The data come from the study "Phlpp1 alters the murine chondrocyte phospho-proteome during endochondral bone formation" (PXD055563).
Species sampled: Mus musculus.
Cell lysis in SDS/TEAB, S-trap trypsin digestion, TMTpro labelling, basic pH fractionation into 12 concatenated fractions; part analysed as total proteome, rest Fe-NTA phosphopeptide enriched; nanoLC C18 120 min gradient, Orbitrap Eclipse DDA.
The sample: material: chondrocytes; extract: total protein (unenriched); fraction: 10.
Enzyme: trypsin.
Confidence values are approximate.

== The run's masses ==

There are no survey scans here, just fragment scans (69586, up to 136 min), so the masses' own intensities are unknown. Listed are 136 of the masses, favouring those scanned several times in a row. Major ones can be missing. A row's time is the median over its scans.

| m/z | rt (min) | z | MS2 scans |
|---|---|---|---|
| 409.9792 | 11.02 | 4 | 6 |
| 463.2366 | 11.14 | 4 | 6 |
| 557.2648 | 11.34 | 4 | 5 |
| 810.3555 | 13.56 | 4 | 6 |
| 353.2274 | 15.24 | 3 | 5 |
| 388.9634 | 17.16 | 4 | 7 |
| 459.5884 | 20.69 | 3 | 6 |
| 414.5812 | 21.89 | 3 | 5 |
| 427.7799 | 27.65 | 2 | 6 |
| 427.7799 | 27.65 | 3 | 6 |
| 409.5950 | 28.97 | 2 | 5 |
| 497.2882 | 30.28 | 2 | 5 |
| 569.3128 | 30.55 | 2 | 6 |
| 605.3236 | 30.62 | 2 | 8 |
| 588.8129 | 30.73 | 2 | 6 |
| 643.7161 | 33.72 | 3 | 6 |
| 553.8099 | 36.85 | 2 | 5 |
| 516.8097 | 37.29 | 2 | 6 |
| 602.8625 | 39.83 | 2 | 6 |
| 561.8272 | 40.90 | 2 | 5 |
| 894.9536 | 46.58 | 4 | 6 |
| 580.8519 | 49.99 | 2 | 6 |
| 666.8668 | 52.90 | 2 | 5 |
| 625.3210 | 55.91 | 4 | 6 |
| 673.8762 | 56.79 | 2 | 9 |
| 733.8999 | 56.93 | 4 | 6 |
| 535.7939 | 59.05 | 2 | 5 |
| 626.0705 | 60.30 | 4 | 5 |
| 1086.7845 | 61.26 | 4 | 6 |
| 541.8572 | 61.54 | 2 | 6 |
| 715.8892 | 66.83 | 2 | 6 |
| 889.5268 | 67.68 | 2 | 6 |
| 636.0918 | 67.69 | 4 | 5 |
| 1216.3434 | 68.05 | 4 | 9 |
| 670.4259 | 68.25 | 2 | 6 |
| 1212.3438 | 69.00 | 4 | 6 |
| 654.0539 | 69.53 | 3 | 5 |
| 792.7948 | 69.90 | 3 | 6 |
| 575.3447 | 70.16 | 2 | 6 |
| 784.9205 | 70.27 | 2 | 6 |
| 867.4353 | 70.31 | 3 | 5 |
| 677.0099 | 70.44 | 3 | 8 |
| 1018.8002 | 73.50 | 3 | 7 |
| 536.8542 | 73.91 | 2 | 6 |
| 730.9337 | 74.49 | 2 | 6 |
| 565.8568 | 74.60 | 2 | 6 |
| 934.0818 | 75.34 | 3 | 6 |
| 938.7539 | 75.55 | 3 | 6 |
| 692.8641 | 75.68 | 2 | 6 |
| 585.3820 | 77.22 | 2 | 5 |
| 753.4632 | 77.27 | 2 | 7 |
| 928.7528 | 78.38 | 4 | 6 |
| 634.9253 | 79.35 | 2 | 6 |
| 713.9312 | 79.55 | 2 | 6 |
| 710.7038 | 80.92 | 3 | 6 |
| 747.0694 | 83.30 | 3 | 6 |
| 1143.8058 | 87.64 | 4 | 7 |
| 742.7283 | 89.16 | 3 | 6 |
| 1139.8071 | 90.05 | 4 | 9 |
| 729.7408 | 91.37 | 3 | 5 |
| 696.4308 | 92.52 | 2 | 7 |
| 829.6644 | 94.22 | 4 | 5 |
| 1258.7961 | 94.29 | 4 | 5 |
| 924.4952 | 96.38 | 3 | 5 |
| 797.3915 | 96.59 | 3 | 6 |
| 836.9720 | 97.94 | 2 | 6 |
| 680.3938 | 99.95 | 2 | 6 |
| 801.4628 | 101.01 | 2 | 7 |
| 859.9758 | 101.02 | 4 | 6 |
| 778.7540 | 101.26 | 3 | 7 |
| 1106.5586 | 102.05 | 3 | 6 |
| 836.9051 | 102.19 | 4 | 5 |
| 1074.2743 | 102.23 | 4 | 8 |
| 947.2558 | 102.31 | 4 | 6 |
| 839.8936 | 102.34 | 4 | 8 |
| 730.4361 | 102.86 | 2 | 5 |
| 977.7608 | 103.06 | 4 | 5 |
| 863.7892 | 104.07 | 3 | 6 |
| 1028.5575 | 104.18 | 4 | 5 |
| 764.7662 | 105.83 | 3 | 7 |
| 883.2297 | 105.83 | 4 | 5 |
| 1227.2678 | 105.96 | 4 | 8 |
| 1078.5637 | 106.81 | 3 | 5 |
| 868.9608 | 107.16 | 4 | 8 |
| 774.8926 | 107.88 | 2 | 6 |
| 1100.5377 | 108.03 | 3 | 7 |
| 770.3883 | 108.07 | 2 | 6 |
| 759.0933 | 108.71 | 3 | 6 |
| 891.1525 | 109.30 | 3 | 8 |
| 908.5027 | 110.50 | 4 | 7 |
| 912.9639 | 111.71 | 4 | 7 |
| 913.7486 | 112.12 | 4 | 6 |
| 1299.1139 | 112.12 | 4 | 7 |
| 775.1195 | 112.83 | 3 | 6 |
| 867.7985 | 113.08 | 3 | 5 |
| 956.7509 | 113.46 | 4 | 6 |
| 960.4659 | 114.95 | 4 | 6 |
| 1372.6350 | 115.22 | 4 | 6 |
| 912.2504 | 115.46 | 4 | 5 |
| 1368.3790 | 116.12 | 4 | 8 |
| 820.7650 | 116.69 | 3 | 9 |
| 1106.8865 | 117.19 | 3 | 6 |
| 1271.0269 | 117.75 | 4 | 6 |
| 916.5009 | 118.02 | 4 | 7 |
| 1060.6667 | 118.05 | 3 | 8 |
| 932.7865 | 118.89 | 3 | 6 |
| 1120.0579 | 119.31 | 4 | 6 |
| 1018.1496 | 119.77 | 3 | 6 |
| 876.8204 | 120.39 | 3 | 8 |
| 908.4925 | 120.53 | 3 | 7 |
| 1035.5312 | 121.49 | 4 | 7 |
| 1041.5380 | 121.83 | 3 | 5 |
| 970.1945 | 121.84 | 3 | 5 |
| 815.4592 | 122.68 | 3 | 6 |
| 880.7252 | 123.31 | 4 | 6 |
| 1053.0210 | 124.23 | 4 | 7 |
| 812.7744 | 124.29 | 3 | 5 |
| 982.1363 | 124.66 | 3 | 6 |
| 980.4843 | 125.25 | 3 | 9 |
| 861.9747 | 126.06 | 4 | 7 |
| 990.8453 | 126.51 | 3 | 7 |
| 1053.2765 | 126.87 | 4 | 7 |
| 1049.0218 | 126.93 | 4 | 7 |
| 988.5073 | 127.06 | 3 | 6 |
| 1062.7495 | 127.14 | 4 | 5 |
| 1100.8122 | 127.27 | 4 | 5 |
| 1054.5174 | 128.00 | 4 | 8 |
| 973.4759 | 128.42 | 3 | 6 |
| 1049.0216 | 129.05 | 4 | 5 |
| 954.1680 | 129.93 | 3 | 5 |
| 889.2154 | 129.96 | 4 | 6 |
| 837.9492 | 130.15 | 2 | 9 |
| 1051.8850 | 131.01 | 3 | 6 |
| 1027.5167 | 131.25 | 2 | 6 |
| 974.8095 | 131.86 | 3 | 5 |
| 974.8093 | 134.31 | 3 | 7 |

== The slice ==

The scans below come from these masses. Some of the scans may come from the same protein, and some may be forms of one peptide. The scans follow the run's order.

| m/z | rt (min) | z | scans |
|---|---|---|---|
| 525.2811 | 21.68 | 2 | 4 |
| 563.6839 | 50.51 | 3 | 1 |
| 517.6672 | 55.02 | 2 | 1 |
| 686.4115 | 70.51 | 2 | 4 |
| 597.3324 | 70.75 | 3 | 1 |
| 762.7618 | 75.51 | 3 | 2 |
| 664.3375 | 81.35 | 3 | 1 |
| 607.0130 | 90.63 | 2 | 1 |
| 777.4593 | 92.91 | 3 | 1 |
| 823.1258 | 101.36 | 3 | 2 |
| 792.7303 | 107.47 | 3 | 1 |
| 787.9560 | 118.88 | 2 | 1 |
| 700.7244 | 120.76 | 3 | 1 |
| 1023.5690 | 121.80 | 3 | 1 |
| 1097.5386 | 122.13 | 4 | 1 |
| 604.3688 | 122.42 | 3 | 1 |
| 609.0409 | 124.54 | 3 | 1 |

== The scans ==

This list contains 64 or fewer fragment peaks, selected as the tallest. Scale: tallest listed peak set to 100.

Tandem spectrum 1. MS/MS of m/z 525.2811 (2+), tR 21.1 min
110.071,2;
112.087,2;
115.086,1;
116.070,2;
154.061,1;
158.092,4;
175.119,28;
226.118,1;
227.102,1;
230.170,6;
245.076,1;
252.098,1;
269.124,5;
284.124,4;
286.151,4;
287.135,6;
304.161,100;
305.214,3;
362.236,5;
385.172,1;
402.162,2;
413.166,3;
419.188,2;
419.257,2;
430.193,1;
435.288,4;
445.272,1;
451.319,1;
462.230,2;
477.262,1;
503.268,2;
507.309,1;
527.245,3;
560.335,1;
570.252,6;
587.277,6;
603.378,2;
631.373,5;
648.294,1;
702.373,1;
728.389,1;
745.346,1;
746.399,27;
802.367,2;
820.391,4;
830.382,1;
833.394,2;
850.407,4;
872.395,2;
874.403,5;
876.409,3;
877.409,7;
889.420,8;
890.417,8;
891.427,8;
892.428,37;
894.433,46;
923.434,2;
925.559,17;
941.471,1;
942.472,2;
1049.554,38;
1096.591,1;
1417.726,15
Rank 1: (tmtpro)-GTPADER - secure
Source protein: Kinesin family member 13B (Kif13b, A0A286YCV9)
Assigned peaks: 112.087 = imm. R-NH3, 158.092 = y1-NH3, 175.119 = y1, 245.076 = internal DE, 284.124 = internal PAD, 286.151 = y2-H2O, 287.135 = y2-NH3, 304.161 = y2, 305.214 = intact tag, 362.236 = b1, 385.172 = internal TPAD, 402.162 = y3-NH3, 413.166 = internal PADE, 419.188 = y3, 435.288 = a2, 445.272 = b2-H2O, 560.335 = b3, 570.252 = y5-NH3, 587.277 = y5, 603.378 = a4, 631.373 = b4, 728.389 = b5-H2O, 746.399 = b5, 1049.554 = precursor

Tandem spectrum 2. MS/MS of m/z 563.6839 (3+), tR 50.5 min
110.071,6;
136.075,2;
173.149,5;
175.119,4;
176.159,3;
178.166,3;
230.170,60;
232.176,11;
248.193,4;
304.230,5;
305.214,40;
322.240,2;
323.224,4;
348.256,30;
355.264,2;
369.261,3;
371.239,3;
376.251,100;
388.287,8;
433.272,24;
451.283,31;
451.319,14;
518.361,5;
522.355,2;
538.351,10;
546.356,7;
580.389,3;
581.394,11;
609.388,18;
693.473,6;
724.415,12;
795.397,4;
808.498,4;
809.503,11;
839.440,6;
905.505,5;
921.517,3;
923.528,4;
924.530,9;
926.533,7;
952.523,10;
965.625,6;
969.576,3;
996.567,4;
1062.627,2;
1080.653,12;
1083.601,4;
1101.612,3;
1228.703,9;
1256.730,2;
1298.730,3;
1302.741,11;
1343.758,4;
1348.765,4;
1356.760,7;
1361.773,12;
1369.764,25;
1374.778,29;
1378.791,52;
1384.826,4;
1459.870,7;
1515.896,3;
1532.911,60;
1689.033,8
Rank 1: (tmtpro)-K(tmtpro)LDDASK(tmtpro) - probable
Source protein: Protein transport protein Sec31A (Sec31a, Q3UPL0)
Assigned peaks: 305.214 = intact tag, 369.261 = b1²⁺, 451.319 = y1, 538.351 = y2, 609.388 = y3, 724.415 = y4, 839.440 = y5, 952.523 = y6, 965.625 = b3, 1080.653 = b4, 1689.033 = precursor

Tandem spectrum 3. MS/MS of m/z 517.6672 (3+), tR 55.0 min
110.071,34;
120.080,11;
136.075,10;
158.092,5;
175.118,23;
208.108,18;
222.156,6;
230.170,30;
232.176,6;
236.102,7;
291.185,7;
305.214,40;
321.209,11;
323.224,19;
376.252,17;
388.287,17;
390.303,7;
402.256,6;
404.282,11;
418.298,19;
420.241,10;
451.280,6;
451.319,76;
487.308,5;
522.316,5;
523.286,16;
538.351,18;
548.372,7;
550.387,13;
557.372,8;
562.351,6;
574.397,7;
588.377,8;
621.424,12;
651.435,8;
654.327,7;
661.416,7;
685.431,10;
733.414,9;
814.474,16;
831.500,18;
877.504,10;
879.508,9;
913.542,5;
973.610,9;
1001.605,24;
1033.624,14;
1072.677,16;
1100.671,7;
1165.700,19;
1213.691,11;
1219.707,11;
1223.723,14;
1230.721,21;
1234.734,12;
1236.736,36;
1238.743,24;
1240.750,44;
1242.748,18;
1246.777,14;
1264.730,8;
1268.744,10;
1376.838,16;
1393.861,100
Rank 1: (tmtpro)-LRQEVAVK(tmtpro) - secure
Source protein: Kinesin family member 13B (Kif13b, A0A286YCV9)
Assigned peaks: 305.214 = intact tag, 390.303 = a1, 418.298 = b1, 451.319 = y1, 550.387 = y2, 557.372 = b2-NH3, 574.397 = b2, 621.424 = y3, 685.431 = b3-NH3, 814.474 = b4-NH3, 831.500 = b4, 913.542 = b5-NH3, 973.610 = a6, 1001.605 = b6, 1072.677 = a7, 1100.671 = b7

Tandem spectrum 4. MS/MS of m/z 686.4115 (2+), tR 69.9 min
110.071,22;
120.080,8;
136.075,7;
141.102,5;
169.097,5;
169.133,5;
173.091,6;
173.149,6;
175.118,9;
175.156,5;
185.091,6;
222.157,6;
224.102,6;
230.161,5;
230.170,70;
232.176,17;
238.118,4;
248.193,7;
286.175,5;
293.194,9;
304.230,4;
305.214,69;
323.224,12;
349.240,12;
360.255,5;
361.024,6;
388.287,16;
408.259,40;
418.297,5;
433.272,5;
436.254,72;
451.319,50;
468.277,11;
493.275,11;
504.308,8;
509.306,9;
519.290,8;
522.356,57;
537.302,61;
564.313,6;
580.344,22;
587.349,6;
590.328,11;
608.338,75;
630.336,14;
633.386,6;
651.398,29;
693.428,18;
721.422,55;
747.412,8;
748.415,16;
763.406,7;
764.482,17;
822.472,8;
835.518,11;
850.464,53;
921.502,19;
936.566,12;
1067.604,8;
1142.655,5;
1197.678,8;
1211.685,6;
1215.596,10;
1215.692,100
Rank 1: (tmtpro)-MTALEAK(tmtpro) - secure
Source protein: Lupus La protein homolog (Ssb, P32067)
Assigned peaks: 173.091 = internal TA, 286.175 = internal TAL, 305.214 = intact tag, 408.259 = a1, 436.254 = b1, 451.319 = y1, 509.306 = a2, 519.290 = b2-H2O, 522.356 = y2, 537.302 = b2, 580.344 = a3, 590.328 = b3-H2O, 608.338 = b3, 633.386 = y3-H2O, 651.398 = y3, 693.428 = a4, 721.422 = b4, 764.482 = y4, 822.472 = a5, 835.518 = y5, 850.464 = b5, 921.502 = b6, 936.566 = y6

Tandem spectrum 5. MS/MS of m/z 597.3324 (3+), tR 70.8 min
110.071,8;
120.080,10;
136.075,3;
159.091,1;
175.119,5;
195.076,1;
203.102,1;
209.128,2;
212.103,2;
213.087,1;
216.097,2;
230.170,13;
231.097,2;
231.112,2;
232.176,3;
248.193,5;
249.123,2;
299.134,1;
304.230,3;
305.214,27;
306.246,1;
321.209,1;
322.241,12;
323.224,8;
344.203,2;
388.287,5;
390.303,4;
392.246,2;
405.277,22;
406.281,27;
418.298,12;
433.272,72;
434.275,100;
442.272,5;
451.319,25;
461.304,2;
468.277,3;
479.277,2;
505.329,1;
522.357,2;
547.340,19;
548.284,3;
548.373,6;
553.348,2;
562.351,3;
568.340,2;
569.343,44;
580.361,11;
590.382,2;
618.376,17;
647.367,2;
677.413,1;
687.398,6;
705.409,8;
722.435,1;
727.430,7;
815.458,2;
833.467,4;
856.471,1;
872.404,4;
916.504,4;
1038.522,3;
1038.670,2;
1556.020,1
Rank 1: (tmtpro)-IEASQTEFEK(tmtpro) - secure
Source protein: Protein transport protein Sec31A (Sec31a, Q3UPL0)
Assigned peaks: 120.080 = imm. F, 305.214 = intact tag, 390.303 = a1, 418.298 = b1, 451.319 = y1, 547.340 = b2, 562.351 = y2-H2O, 580.361 = y2, 590.382 = a3, 618.376 = b3, 677.413 = a4, 687.398 = b4-H2O, 705.409 = b4, 727.430 = y3, 815.458 = b5-H2O, 833.467 = b5, 856.471 = y4, 916.504 = b6-H2O

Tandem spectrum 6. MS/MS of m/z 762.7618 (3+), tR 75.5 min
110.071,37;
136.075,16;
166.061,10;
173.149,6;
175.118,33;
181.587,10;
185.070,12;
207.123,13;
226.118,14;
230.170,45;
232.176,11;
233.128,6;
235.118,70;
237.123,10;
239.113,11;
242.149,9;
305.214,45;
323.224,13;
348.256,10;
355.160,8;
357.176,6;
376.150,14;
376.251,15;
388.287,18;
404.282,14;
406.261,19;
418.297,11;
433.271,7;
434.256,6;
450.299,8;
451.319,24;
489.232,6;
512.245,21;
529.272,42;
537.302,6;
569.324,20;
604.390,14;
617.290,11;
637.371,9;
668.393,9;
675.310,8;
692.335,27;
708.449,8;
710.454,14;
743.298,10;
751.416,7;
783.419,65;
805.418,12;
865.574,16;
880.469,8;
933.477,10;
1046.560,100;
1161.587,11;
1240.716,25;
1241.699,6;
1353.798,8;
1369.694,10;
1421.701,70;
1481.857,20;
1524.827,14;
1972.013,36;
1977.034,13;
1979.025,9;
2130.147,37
Rank 1: (tmtpro)-AGK(tmtpro)PYDLQIYPQER - secure
Source protein: Dipeptidyl peptidase 8 (Dpp8, Q80YA7)
Assigned peaks: 136.075 = imm. Y, 175.118 = y1, 305.214 = intact tag, 348.256 = a1, 355.160 = internal PQE, 357.176 = internal DLQ, 376.150 = internal PYD, 376.251 = b1, 433.271 = b2, 489.232 = internal PYDL, 512.245 = y4-NH3, 529.272 = y4, 617.290 = internal PYDLQ, 668.393 = b7-H2O²⁺, 675.310 = y5-NH3, 692.335 = y5, 805.418 = y6, 865.574 = b3, 933.477 = y7, 1046.560 = y8, 1161.587 = y9, 1240.716 = b6, 1353.798 = b7, 1421.701 = y11, 1481.857 = b8

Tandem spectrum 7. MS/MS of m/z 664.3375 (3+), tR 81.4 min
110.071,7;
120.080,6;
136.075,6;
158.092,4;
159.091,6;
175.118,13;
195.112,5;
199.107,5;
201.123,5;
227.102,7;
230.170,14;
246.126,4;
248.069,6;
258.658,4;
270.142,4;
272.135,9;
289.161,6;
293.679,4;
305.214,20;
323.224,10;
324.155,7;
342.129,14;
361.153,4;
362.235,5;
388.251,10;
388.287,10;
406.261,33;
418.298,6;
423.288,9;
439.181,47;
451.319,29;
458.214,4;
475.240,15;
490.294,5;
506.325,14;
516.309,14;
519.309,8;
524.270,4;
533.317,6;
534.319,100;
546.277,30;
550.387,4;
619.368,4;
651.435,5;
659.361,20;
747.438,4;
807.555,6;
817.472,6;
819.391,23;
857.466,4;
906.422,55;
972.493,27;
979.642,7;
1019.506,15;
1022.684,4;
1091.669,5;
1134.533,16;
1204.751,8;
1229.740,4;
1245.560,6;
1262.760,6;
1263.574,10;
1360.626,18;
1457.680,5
Rank 1: (tmtpro)-TQPPEDISC(cam)IAWNR - secure
Source protein: Protein transport protein Sec31A (Sec31a, Q3UPL0)
Assigned peaks: 158.092 = y1-NH3, 159.091 = imm. W, 175.118 = y1, 195.112 = internal PP, 199.107 = internal PE-CO, 201.123 = internal IS, 227.102 = internal PE, 248.069 = internal SC(cam), 272.135 = y2-NH3, 289.161 = y2, 305.214 = intact tag, 324.155 = internal PPE, 342.129 = internal PED, 361.153 = internal ISC(cam), 406.261 = b1, 439.181 = internal PPED, 458.214 = y3-NH3, 475.240 = y3, 506.325 = a2, 516.309 = b2-H2O, 534.319 = b2, 546.277 = y4, 659.361 = y5, 819.391 = y6, 857.466 = b5, 906.422 = y7, 972.493 = b6, 1019.506 = y8, 1134.533 = y9, 1245.560 = y10-H2O, 1263.574 = y10, 1360.626 = y11, 1457.680 = y12

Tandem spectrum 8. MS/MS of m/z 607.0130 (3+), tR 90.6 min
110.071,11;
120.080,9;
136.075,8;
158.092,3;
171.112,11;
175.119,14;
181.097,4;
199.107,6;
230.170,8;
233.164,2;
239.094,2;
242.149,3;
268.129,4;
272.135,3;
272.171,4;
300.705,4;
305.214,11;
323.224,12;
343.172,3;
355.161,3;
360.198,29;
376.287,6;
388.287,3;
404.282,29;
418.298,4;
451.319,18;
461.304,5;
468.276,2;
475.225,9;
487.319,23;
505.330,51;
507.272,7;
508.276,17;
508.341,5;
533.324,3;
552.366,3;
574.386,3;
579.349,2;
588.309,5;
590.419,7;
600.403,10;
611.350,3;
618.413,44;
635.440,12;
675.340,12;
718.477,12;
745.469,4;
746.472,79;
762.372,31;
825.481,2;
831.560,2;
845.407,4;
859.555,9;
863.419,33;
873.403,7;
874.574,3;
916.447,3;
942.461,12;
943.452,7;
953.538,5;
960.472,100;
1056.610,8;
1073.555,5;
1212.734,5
Rank 1: (tmtpro)-VTLQIPTSSLDANR - secure
Source protein: Kinesin family member 13B (Kif13b, A0A286YCV9)
Assigned peaks: 158.092 = y1-NH3, 171.112 = internal PT-CO, 175.119 = y1, 181.097 = internal PT-H2O, 199.107 = internal PT, 242.149 = internal LQ, 272.135 = y2-NH3, 305.214 = intact tag, 343.172 = y3-NH3, 360.198 = y3, 376.287 = a1, 404.282 = b1, 475.225 = y4, 487.319 = b2-H2O, 505.330 = b2, 588.309 = y5, 590.419 = a3, 600.403 = b3-H2O, 618.413 = b3, 675.340 = y6, 718.477 = a4, 746.472 = b4, 762.372 = y7, 831.560 = a5, 845.407 = y8-H2O, 859.555 = b5, 863.419 = y8, 942.461 = y9-H2O, 943.452 = y9-NH3, 960.472 = y9, 1073.555 = y10

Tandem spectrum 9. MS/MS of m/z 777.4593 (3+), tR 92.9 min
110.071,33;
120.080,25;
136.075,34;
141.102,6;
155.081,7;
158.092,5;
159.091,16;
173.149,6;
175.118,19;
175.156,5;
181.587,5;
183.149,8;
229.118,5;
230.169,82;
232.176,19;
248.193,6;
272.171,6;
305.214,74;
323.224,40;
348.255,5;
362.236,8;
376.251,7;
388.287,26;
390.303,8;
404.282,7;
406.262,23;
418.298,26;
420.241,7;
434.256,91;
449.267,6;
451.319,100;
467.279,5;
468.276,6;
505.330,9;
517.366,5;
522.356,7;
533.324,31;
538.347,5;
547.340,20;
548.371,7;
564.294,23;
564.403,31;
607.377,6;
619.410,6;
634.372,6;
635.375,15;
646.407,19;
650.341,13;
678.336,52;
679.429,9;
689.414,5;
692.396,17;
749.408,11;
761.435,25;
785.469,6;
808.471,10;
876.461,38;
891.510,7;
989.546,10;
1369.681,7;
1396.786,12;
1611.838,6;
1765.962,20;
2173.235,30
Rank 1: (tmtpro)-EVLDDLTK(tmtpro)EDLK(tmtpro) - secure
Source protein: E3 ubiquitin-protein ligase listerin (Ltn1, Q6A009)
Assigned peaks: 305.214 = intact tag, 406.262 = a1, 434.256 = b1, 451.319 = y1, 505.330 = a2, 533.324 = b2, 564.403 = y2, 646.407 = b3, 679.429 = y3, 761.435 = b4, 785.469 = y8²⁺, 808.471 = y4, 876.461 = b5, 989.546 = b6

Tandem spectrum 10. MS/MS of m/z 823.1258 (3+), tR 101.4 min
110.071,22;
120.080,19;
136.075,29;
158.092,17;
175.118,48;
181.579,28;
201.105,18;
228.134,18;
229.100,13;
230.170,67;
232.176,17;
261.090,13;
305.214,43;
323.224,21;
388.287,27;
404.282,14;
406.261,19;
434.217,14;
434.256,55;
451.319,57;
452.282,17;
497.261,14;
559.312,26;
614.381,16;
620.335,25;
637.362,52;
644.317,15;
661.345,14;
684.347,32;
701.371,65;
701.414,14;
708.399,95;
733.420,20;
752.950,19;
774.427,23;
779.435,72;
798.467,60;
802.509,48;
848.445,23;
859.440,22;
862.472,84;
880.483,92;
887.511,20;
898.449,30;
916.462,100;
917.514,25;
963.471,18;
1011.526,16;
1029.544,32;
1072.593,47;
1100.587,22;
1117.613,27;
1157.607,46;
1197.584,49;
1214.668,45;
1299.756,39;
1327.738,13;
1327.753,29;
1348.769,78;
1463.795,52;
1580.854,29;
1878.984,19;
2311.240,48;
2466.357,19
Rank 1: (tmtpro)-EWLDDK(tmtpro)GQILNIQMR - secure
Source protein: Lupus La protein homolog (Ssb, P32067)
Assigned peaks: 158.092 = y1-NH3, 175.118 = y1, 305.214 = intact tag, 406.261 = a1, 434.217 = y3, 434.256 = b1, 620.335 = b2, 644.317 = y5-NH3, 661.345 = y5, 733.420 = b3, 752.950 = y10²⁺, 774.427 = y6, 848.445 = b4, 887.511 = y7, 963.471 = b5, 1072.593 = y9, 1580.854 = b8

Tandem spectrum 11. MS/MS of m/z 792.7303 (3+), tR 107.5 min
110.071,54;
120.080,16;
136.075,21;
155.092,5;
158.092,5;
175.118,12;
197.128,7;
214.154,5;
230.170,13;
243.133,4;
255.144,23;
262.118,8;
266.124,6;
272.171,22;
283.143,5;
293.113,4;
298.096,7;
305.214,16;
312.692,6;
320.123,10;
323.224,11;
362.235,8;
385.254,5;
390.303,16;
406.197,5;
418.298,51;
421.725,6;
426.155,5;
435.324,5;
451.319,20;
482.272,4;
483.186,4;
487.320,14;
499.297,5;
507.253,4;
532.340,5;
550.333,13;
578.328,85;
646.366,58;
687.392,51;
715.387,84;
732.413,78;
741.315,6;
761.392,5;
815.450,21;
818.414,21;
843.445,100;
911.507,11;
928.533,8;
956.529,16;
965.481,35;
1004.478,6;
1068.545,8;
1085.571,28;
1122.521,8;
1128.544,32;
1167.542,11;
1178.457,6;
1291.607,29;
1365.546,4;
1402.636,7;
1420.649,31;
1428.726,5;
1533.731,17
Rank 1: (tmtpro)-IC(cam)HQIEYYFGDFNLPR - secure
Source protein: Lupus La protein homolog (Ssb, P32067)
Assigned peaks: 110.071 = imm. H, 120.080 = imm. F, 136.075 = imm. Y, 158.092 = y1-NH3, 175.118 = y1, 243.133 = internal IE, 255.144 = y2-NH3, 262.118 = internal FN, 266.124 = internal HQ, 272.171 = y2, 293.113 = internal EY, 298.096 = internal C(cam)H, 305.214 = intact tag, 320.123 = internal FGD, 385.254 = y3, 390.303 = a1, 406.197 = internal IEY, 418.298 = b1, 426.155 = internal C(cam)HQ, 482.272 = y4-NH3, 483.186 = internal YFGD, 499.297 = y4, 550.333 = a2, 578.328 = b2, 646.366 = y5, 687.392 = a3, 715.387 = b3, 761.392 = y6, 815.450 = a4, 818.414 = y7, 843.445 = b4, 928.533 = a5, 956.529 = b5, 965.481 = y8, 1068.545 = b6-NH3, 1085.571 = b6, 1128.544 = y9, 1291.607 = y10, 1402.636 = y11-H2O, 1420.649 = y11, 1533.731 = y12

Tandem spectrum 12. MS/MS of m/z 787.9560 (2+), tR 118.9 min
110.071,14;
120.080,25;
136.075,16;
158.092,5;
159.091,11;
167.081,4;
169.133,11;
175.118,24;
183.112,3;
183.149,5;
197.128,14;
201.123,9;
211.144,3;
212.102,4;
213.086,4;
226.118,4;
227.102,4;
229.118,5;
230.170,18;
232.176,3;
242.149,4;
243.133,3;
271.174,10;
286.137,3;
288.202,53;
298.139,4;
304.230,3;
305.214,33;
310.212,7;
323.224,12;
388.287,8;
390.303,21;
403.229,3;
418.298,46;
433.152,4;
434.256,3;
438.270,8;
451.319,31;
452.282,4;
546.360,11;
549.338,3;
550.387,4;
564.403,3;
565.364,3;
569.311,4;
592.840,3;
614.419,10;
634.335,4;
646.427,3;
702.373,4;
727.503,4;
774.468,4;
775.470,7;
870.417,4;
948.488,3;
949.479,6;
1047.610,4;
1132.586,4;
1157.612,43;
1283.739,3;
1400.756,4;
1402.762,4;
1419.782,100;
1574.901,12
Rank 1: (tmtpro)-LPVIQMWDLR - secure
Source protein: Protein transport protein Sec31A (Sec31a, Q3UPL0)
Assigned peaks: 158.092 = y1-NH3, 159.091 = imm. W, 175.118 = y1, 271.174 = y2-NH3, 288.202 = y2, 305.214 = intact tag, 310.212 = internal PVI, 390.303 = a1, 403.229 = y3, 418.298 = b1, 433.152 = internal MWD, 438.270 = internal PVIQ, 569.311 = internal PVIQM, 614.419 = b3, 727.503 = b4, 1157.612 = y9, 1574.901 = precursor

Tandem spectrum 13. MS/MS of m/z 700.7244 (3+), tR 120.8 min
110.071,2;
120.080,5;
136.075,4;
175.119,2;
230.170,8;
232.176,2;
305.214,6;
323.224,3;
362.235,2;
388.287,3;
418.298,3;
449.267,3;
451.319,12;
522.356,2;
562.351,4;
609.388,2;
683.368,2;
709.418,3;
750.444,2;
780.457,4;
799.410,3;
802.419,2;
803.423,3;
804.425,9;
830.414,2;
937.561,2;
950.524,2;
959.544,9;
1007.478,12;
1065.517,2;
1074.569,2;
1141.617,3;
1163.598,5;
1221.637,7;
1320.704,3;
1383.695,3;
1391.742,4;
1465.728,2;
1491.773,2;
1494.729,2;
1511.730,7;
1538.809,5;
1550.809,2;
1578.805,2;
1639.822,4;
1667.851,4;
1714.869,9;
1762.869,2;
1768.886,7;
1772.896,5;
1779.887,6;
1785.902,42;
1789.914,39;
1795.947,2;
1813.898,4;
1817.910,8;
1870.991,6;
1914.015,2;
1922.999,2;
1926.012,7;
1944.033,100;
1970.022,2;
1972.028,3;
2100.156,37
Rank 1: (tmtpro)-GSIFAVFDSIQSAK(tmtpro) with a sodium ion in place of a proton (+21.982 Da); the site is not settled - uncertain
Source protein: Lupus La protein homolog (Ssb, P32067), if the peptide is right
Assigned peaks: 120.080 = imm. F, 305.214 = intact tag, 362.235 = b1, 449.267 = b2, 451.319 = y1, 522.356 = y2, 562.351 = b3, 609.388 = y3, 709.418 = b4, 780.457 = b5, 937.561 = y6, 1074.569 = y7, 1163.598 = b8, 1221.637 = y8, 1320.704 = y9, 1391.742 = y10, 1491.773 = b11, 1538.809 = y11, 1550.809 = a12, 1578.805 = b12, 2100.156 = precursor

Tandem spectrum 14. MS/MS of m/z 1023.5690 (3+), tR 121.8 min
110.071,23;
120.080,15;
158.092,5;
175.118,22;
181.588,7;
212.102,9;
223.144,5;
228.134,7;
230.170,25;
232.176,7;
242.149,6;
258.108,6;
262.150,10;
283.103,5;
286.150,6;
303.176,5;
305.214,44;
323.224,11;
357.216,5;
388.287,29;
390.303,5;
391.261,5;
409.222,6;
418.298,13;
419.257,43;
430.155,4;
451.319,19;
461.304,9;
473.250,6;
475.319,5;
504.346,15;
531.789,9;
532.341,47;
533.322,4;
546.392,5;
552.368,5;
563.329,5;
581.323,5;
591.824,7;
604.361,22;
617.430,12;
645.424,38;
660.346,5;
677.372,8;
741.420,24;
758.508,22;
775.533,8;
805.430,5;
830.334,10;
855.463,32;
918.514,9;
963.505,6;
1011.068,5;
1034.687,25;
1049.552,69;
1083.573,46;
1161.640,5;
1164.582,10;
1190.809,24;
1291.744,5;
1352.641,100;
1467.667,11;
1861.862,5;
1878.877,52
Rank 1: (tmtpro)-NLILK(tmtpro)PGGSLDGMDMLQNFLQR - secure
Source protein: Neurolysin, mitochondrial (Nln, Q91YP2)
Assigned peaks: 120.080 = imm. F, 158.092 = y1-NH3, 175.118 = y1, 212.102 = internal PGG, 242.149 = internal LQ, 286.150 = y2-NH3, 303.176 = y2, 305.214 = intact tag, 391.261 = a1, 419.257 = b1, 504.346 = a2, 532.341 = b2, 546.392 = internal LK(tmtpro), 563.329 = y4, 617.430 = a3, 645.424 = b3, 660.346 = y5-NH3, 677.372 = y5, 758.508 = b4, 805.430 = y6, 918.514 = y7, 1049.552 = y8, 1164.582 = y9, 1190.809 = b5, 1352.641 = y11, 1467.667 = y12, 1861.862 = y17-NH3, 1878.877 = y17

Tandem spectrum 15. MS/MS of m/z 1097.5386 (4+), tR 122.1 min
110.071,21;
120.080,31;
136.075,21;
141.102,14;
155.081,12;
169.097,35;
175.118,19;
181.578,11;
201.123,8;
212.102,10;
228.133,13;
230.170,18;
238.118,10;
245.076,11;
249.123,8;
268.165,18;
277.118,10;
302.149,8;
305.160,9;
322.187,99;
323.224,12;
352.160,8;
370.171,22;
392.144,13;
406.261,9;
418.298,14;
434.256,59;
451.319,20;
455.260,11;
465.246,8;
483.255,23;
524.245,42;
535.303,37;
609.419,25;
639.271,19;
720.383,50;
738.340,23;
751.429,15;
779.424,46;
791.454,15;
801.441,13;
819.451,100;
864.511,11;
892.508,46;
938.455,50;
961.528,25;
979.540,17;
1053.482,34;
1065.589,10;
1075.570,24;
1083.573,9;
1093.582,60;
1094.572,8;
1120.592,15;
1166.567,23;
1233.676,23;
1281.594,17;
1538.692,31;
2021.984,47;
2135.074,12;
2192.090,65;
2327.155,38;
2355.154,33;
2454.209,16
Rank 1: (tmtpro)-EQGTVPGFIGFGTSHSDLGYVPAVQGAEDIDSLVDSDFR - secure
Source protein: E3 ubiquitin-protein ligase listerin (Ltn1, Q6A009)
Assigned peaks: 110.071 = imm. H, 120.080 = imm. F, 136.075 = imm. Y, 141.102 = internal PA-CO, 155.081 = internal PG, 169.097 = internal PA, 175.118 = y1, 201.123 = internal TV, 228.133 = internal VQ, 245.076 = internal ED, 268.165 = internal VPA, 302.149 = internal PGF, 305.160 = y2-NH3, 322.187 = y2, 406.261 = a1, 434.256 = b1, 465.246 = internal FIGF, 524.245 = y4, 639.271 = y5, 720.383 = b4, 738.340 = y6, 791.454 = a5, 801.441 = b5-H2O, 819.451 = b5, 938.455 = y8, 1053.482 = y9, 1120.592 = b8, 1166.567 = y10, 1233.676 = b9, 1281.594 = y11, 1538.692 = y14, 2021.984 = b17, 2135.074 = b18, 2192.090 = b19, 2327.155 = a20, 2355.154 = b20, 2454.209 = b21

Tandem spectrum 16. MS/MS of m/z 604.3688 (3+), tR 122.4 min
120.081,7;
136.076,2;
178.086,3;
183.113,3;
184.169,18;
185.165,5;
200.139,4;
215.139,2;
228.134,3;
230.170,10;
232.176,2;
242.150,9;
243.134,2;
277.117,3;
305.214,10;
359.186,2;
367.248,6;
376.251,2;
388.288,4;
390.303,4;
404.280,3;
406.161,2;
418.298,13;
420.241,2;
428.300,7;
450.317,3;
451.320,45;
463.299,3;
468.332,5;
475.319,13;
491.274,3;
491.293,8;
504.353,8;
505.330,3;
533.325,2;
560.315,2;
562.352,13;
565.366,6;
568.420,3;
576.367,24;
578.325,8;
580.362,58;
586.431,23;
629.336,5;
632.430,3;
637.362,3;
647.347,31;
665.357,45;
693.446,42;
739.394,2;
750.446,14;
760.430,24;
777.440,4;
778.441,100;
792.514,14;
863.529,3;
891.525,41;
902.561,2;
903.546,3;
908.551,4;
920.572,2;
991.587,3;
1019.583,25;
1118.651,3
Rank 1: (tmtpro)-WSSLLQVIEK(tmtpro) - secure
Source protein: E3 ubiquitin-protein ligase listerin (Ltn1, Q6A009)
Assigned peaks: 200.139 = internal QV-CO, 215.139 = internal IE-CO, 228.134 = internal QV, 242.150 = internal LQ, 243.134 = internal IE, 305.214 = intact tag, 451.320 = y1, 463.299 = a1, 491.293 = b1, 560.315 = b2-H2O, 562.352 = y2-H2O, 565.366 = y7-NH3²⁺, 578.325 = b2, 580.362 = y2, 637.362 = a3, 647.347 = b3-H2O, 665.357 = b3, 693.446 = y3, 750.446 = a4, 760.430 = b4-H2O, 778.441 = b4, 792.514 = y4, 863.529 = a5, 891.525 = b5, 902.561 = y5-H2O, 903.546 = y5-NH3, 920.572 = y5, 991.587 = a6, 1019.583 = b6, 1118.651 = b7

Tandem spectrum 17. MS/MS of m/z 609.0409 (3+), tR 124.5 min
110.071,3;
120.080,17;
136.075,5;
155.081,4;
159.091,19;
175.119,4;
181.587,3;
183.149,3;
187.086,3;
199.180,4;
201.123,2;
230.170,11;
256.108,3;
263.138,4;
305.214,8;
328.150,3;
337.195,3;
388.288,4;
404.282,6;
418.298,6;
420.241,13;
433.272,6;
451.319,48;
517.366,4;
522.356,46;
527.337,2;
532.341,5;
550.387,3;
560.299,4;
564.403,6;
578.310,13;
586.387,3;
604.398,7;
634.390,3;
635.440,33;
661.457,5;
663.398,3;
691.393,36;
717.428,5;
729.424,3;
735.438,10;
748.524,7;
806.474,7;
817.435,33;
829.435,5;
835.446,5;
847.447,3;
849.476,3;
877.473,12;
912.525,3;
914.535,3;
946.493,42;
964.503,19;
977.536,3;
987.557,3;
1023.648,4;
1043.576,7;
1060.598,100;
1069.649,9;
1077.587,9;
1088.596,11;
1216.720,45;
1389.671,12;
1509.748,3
Rank 1: (tmtpro)-N(deam)GTLWSLIIAK(tmtpro) - secure
Source protein: E3 ubiquitin-protein ligase listerin (Ltn1, Q6A009)
Assigned peaks: 159.091 = imm. W, 201.123 = internal SL, 305.214 = intact tag, 420.241 = b1, 451.319 = y1, 522.356 = y2, 560.299 = b3-H2O, 578.310 = b3, 635.440 = y3, 663.398 = a4, 691.393 = b4, 748.524 = y4, 849.476 = a5, 877.473 = b5, 946.493 = b6-H2O, 964.503 = b6, 1077.587 = b7

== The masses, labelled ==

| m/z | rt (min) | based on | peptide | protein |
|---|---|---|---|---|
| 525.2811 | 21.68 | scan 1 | (tmtpro)-GTPADER | Kif13b |
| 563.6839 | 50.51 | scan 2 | (tmtpro)-K(tmtpro)LDDASK(tmtpro) | Sec31a |
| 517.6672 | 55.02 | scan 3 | (tmtpro)-LRQEVAVK(tmtpro) | Kif13b |
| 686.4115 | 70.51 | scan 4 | (tmtpro)-MTALEAK(tmtpro) | Ssb |
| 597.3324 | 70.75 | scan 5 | (tmtpro)-IEASQTEFEK(tmtpro) | Sec31a |
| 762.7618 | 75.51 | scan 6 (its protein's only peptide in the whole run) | (tmtpro)-AGK(tmtpro)PYDLQIYPQER | Dpp8 (rests on one peptide) |
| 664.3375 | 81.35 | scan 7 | (tmtpro)-TQPPEDISC(cam)IAWNR | Sec31a |
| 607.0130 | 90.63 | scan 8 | (tmtpro)-VTLQIPTSSLDANR | Kif13b |
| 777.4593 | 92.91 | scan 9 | (tmtpro)-EVLDDLTK(tmtpro)EDLK(tmtpro) | Ltn1 |
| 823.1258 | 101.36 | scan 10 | (tmtpro)-EWLDDK(tmtpro)GQILNIQMR | Ssb |
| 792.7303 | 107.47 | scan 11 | (tmtpro)-IC(cam)HQIEYYFGDFNLPR | Ssb |
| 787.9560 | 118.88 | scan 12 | (tmtpro)-LPVIQMWDLR | Sec31a |
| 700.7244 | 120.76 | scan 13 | (tmtpro)-GSIFAVFDSIQSAK(tmtpro) and a sodium ion in place of a proton (+21.982 Da), position not fixed by the fragments (only a guess) | Ssb, if the peptide is right |
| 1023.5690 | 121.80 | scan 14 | (tmtpro)-NLILK(tmtpro)PGGSLDGMDMLQNFLQR | Nln |
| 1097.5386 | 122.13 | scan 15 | (tmtpro)-EQGTVPGFIGFGTSHSDLGYVPAVQGAEDIDSLVDSDFR | Ltn1 |
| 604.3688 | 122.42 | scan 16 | (tmtpro)-WSSLLQVIEK(tmtpro) | Ltn1 |
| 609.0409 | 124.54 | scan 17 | (tmtpro)-N(deam)GTLWSLIIAK(tmtpro) | Ltn1 |

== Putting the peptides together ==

- Scans 1, 3 and 8: 3 peptides of Kinesin family member 13B (Kif13b, A0A286YCV9). These scans cover residues 715-728, 1239-1245 and 1358-1365 of its 1847 residues.
- Scans 2, 5, 7 and 12: 4 peptides of Protein transport protein Sec31A (Sec31a, Q3UPL0). These scans cover residues 165-178, 238-247, 461-470 and 1152-1158 of its 1230 residues.
- Scans 4, 10 and 11: 3 peptides of Lupus La protein homolog (Ssb, P32067). These scans cover residues 10-32 and 129-143 of its 415 residues. Scan 13 may belong here too.
- Scans 9, 15, 16 and 17: 4 peptides of E3 ubiquitin-protein ligase listerin (Ltn1, Q6A009). These scans cover residues 28-66, 700-721 and 1083-1093 of its 1767 residues.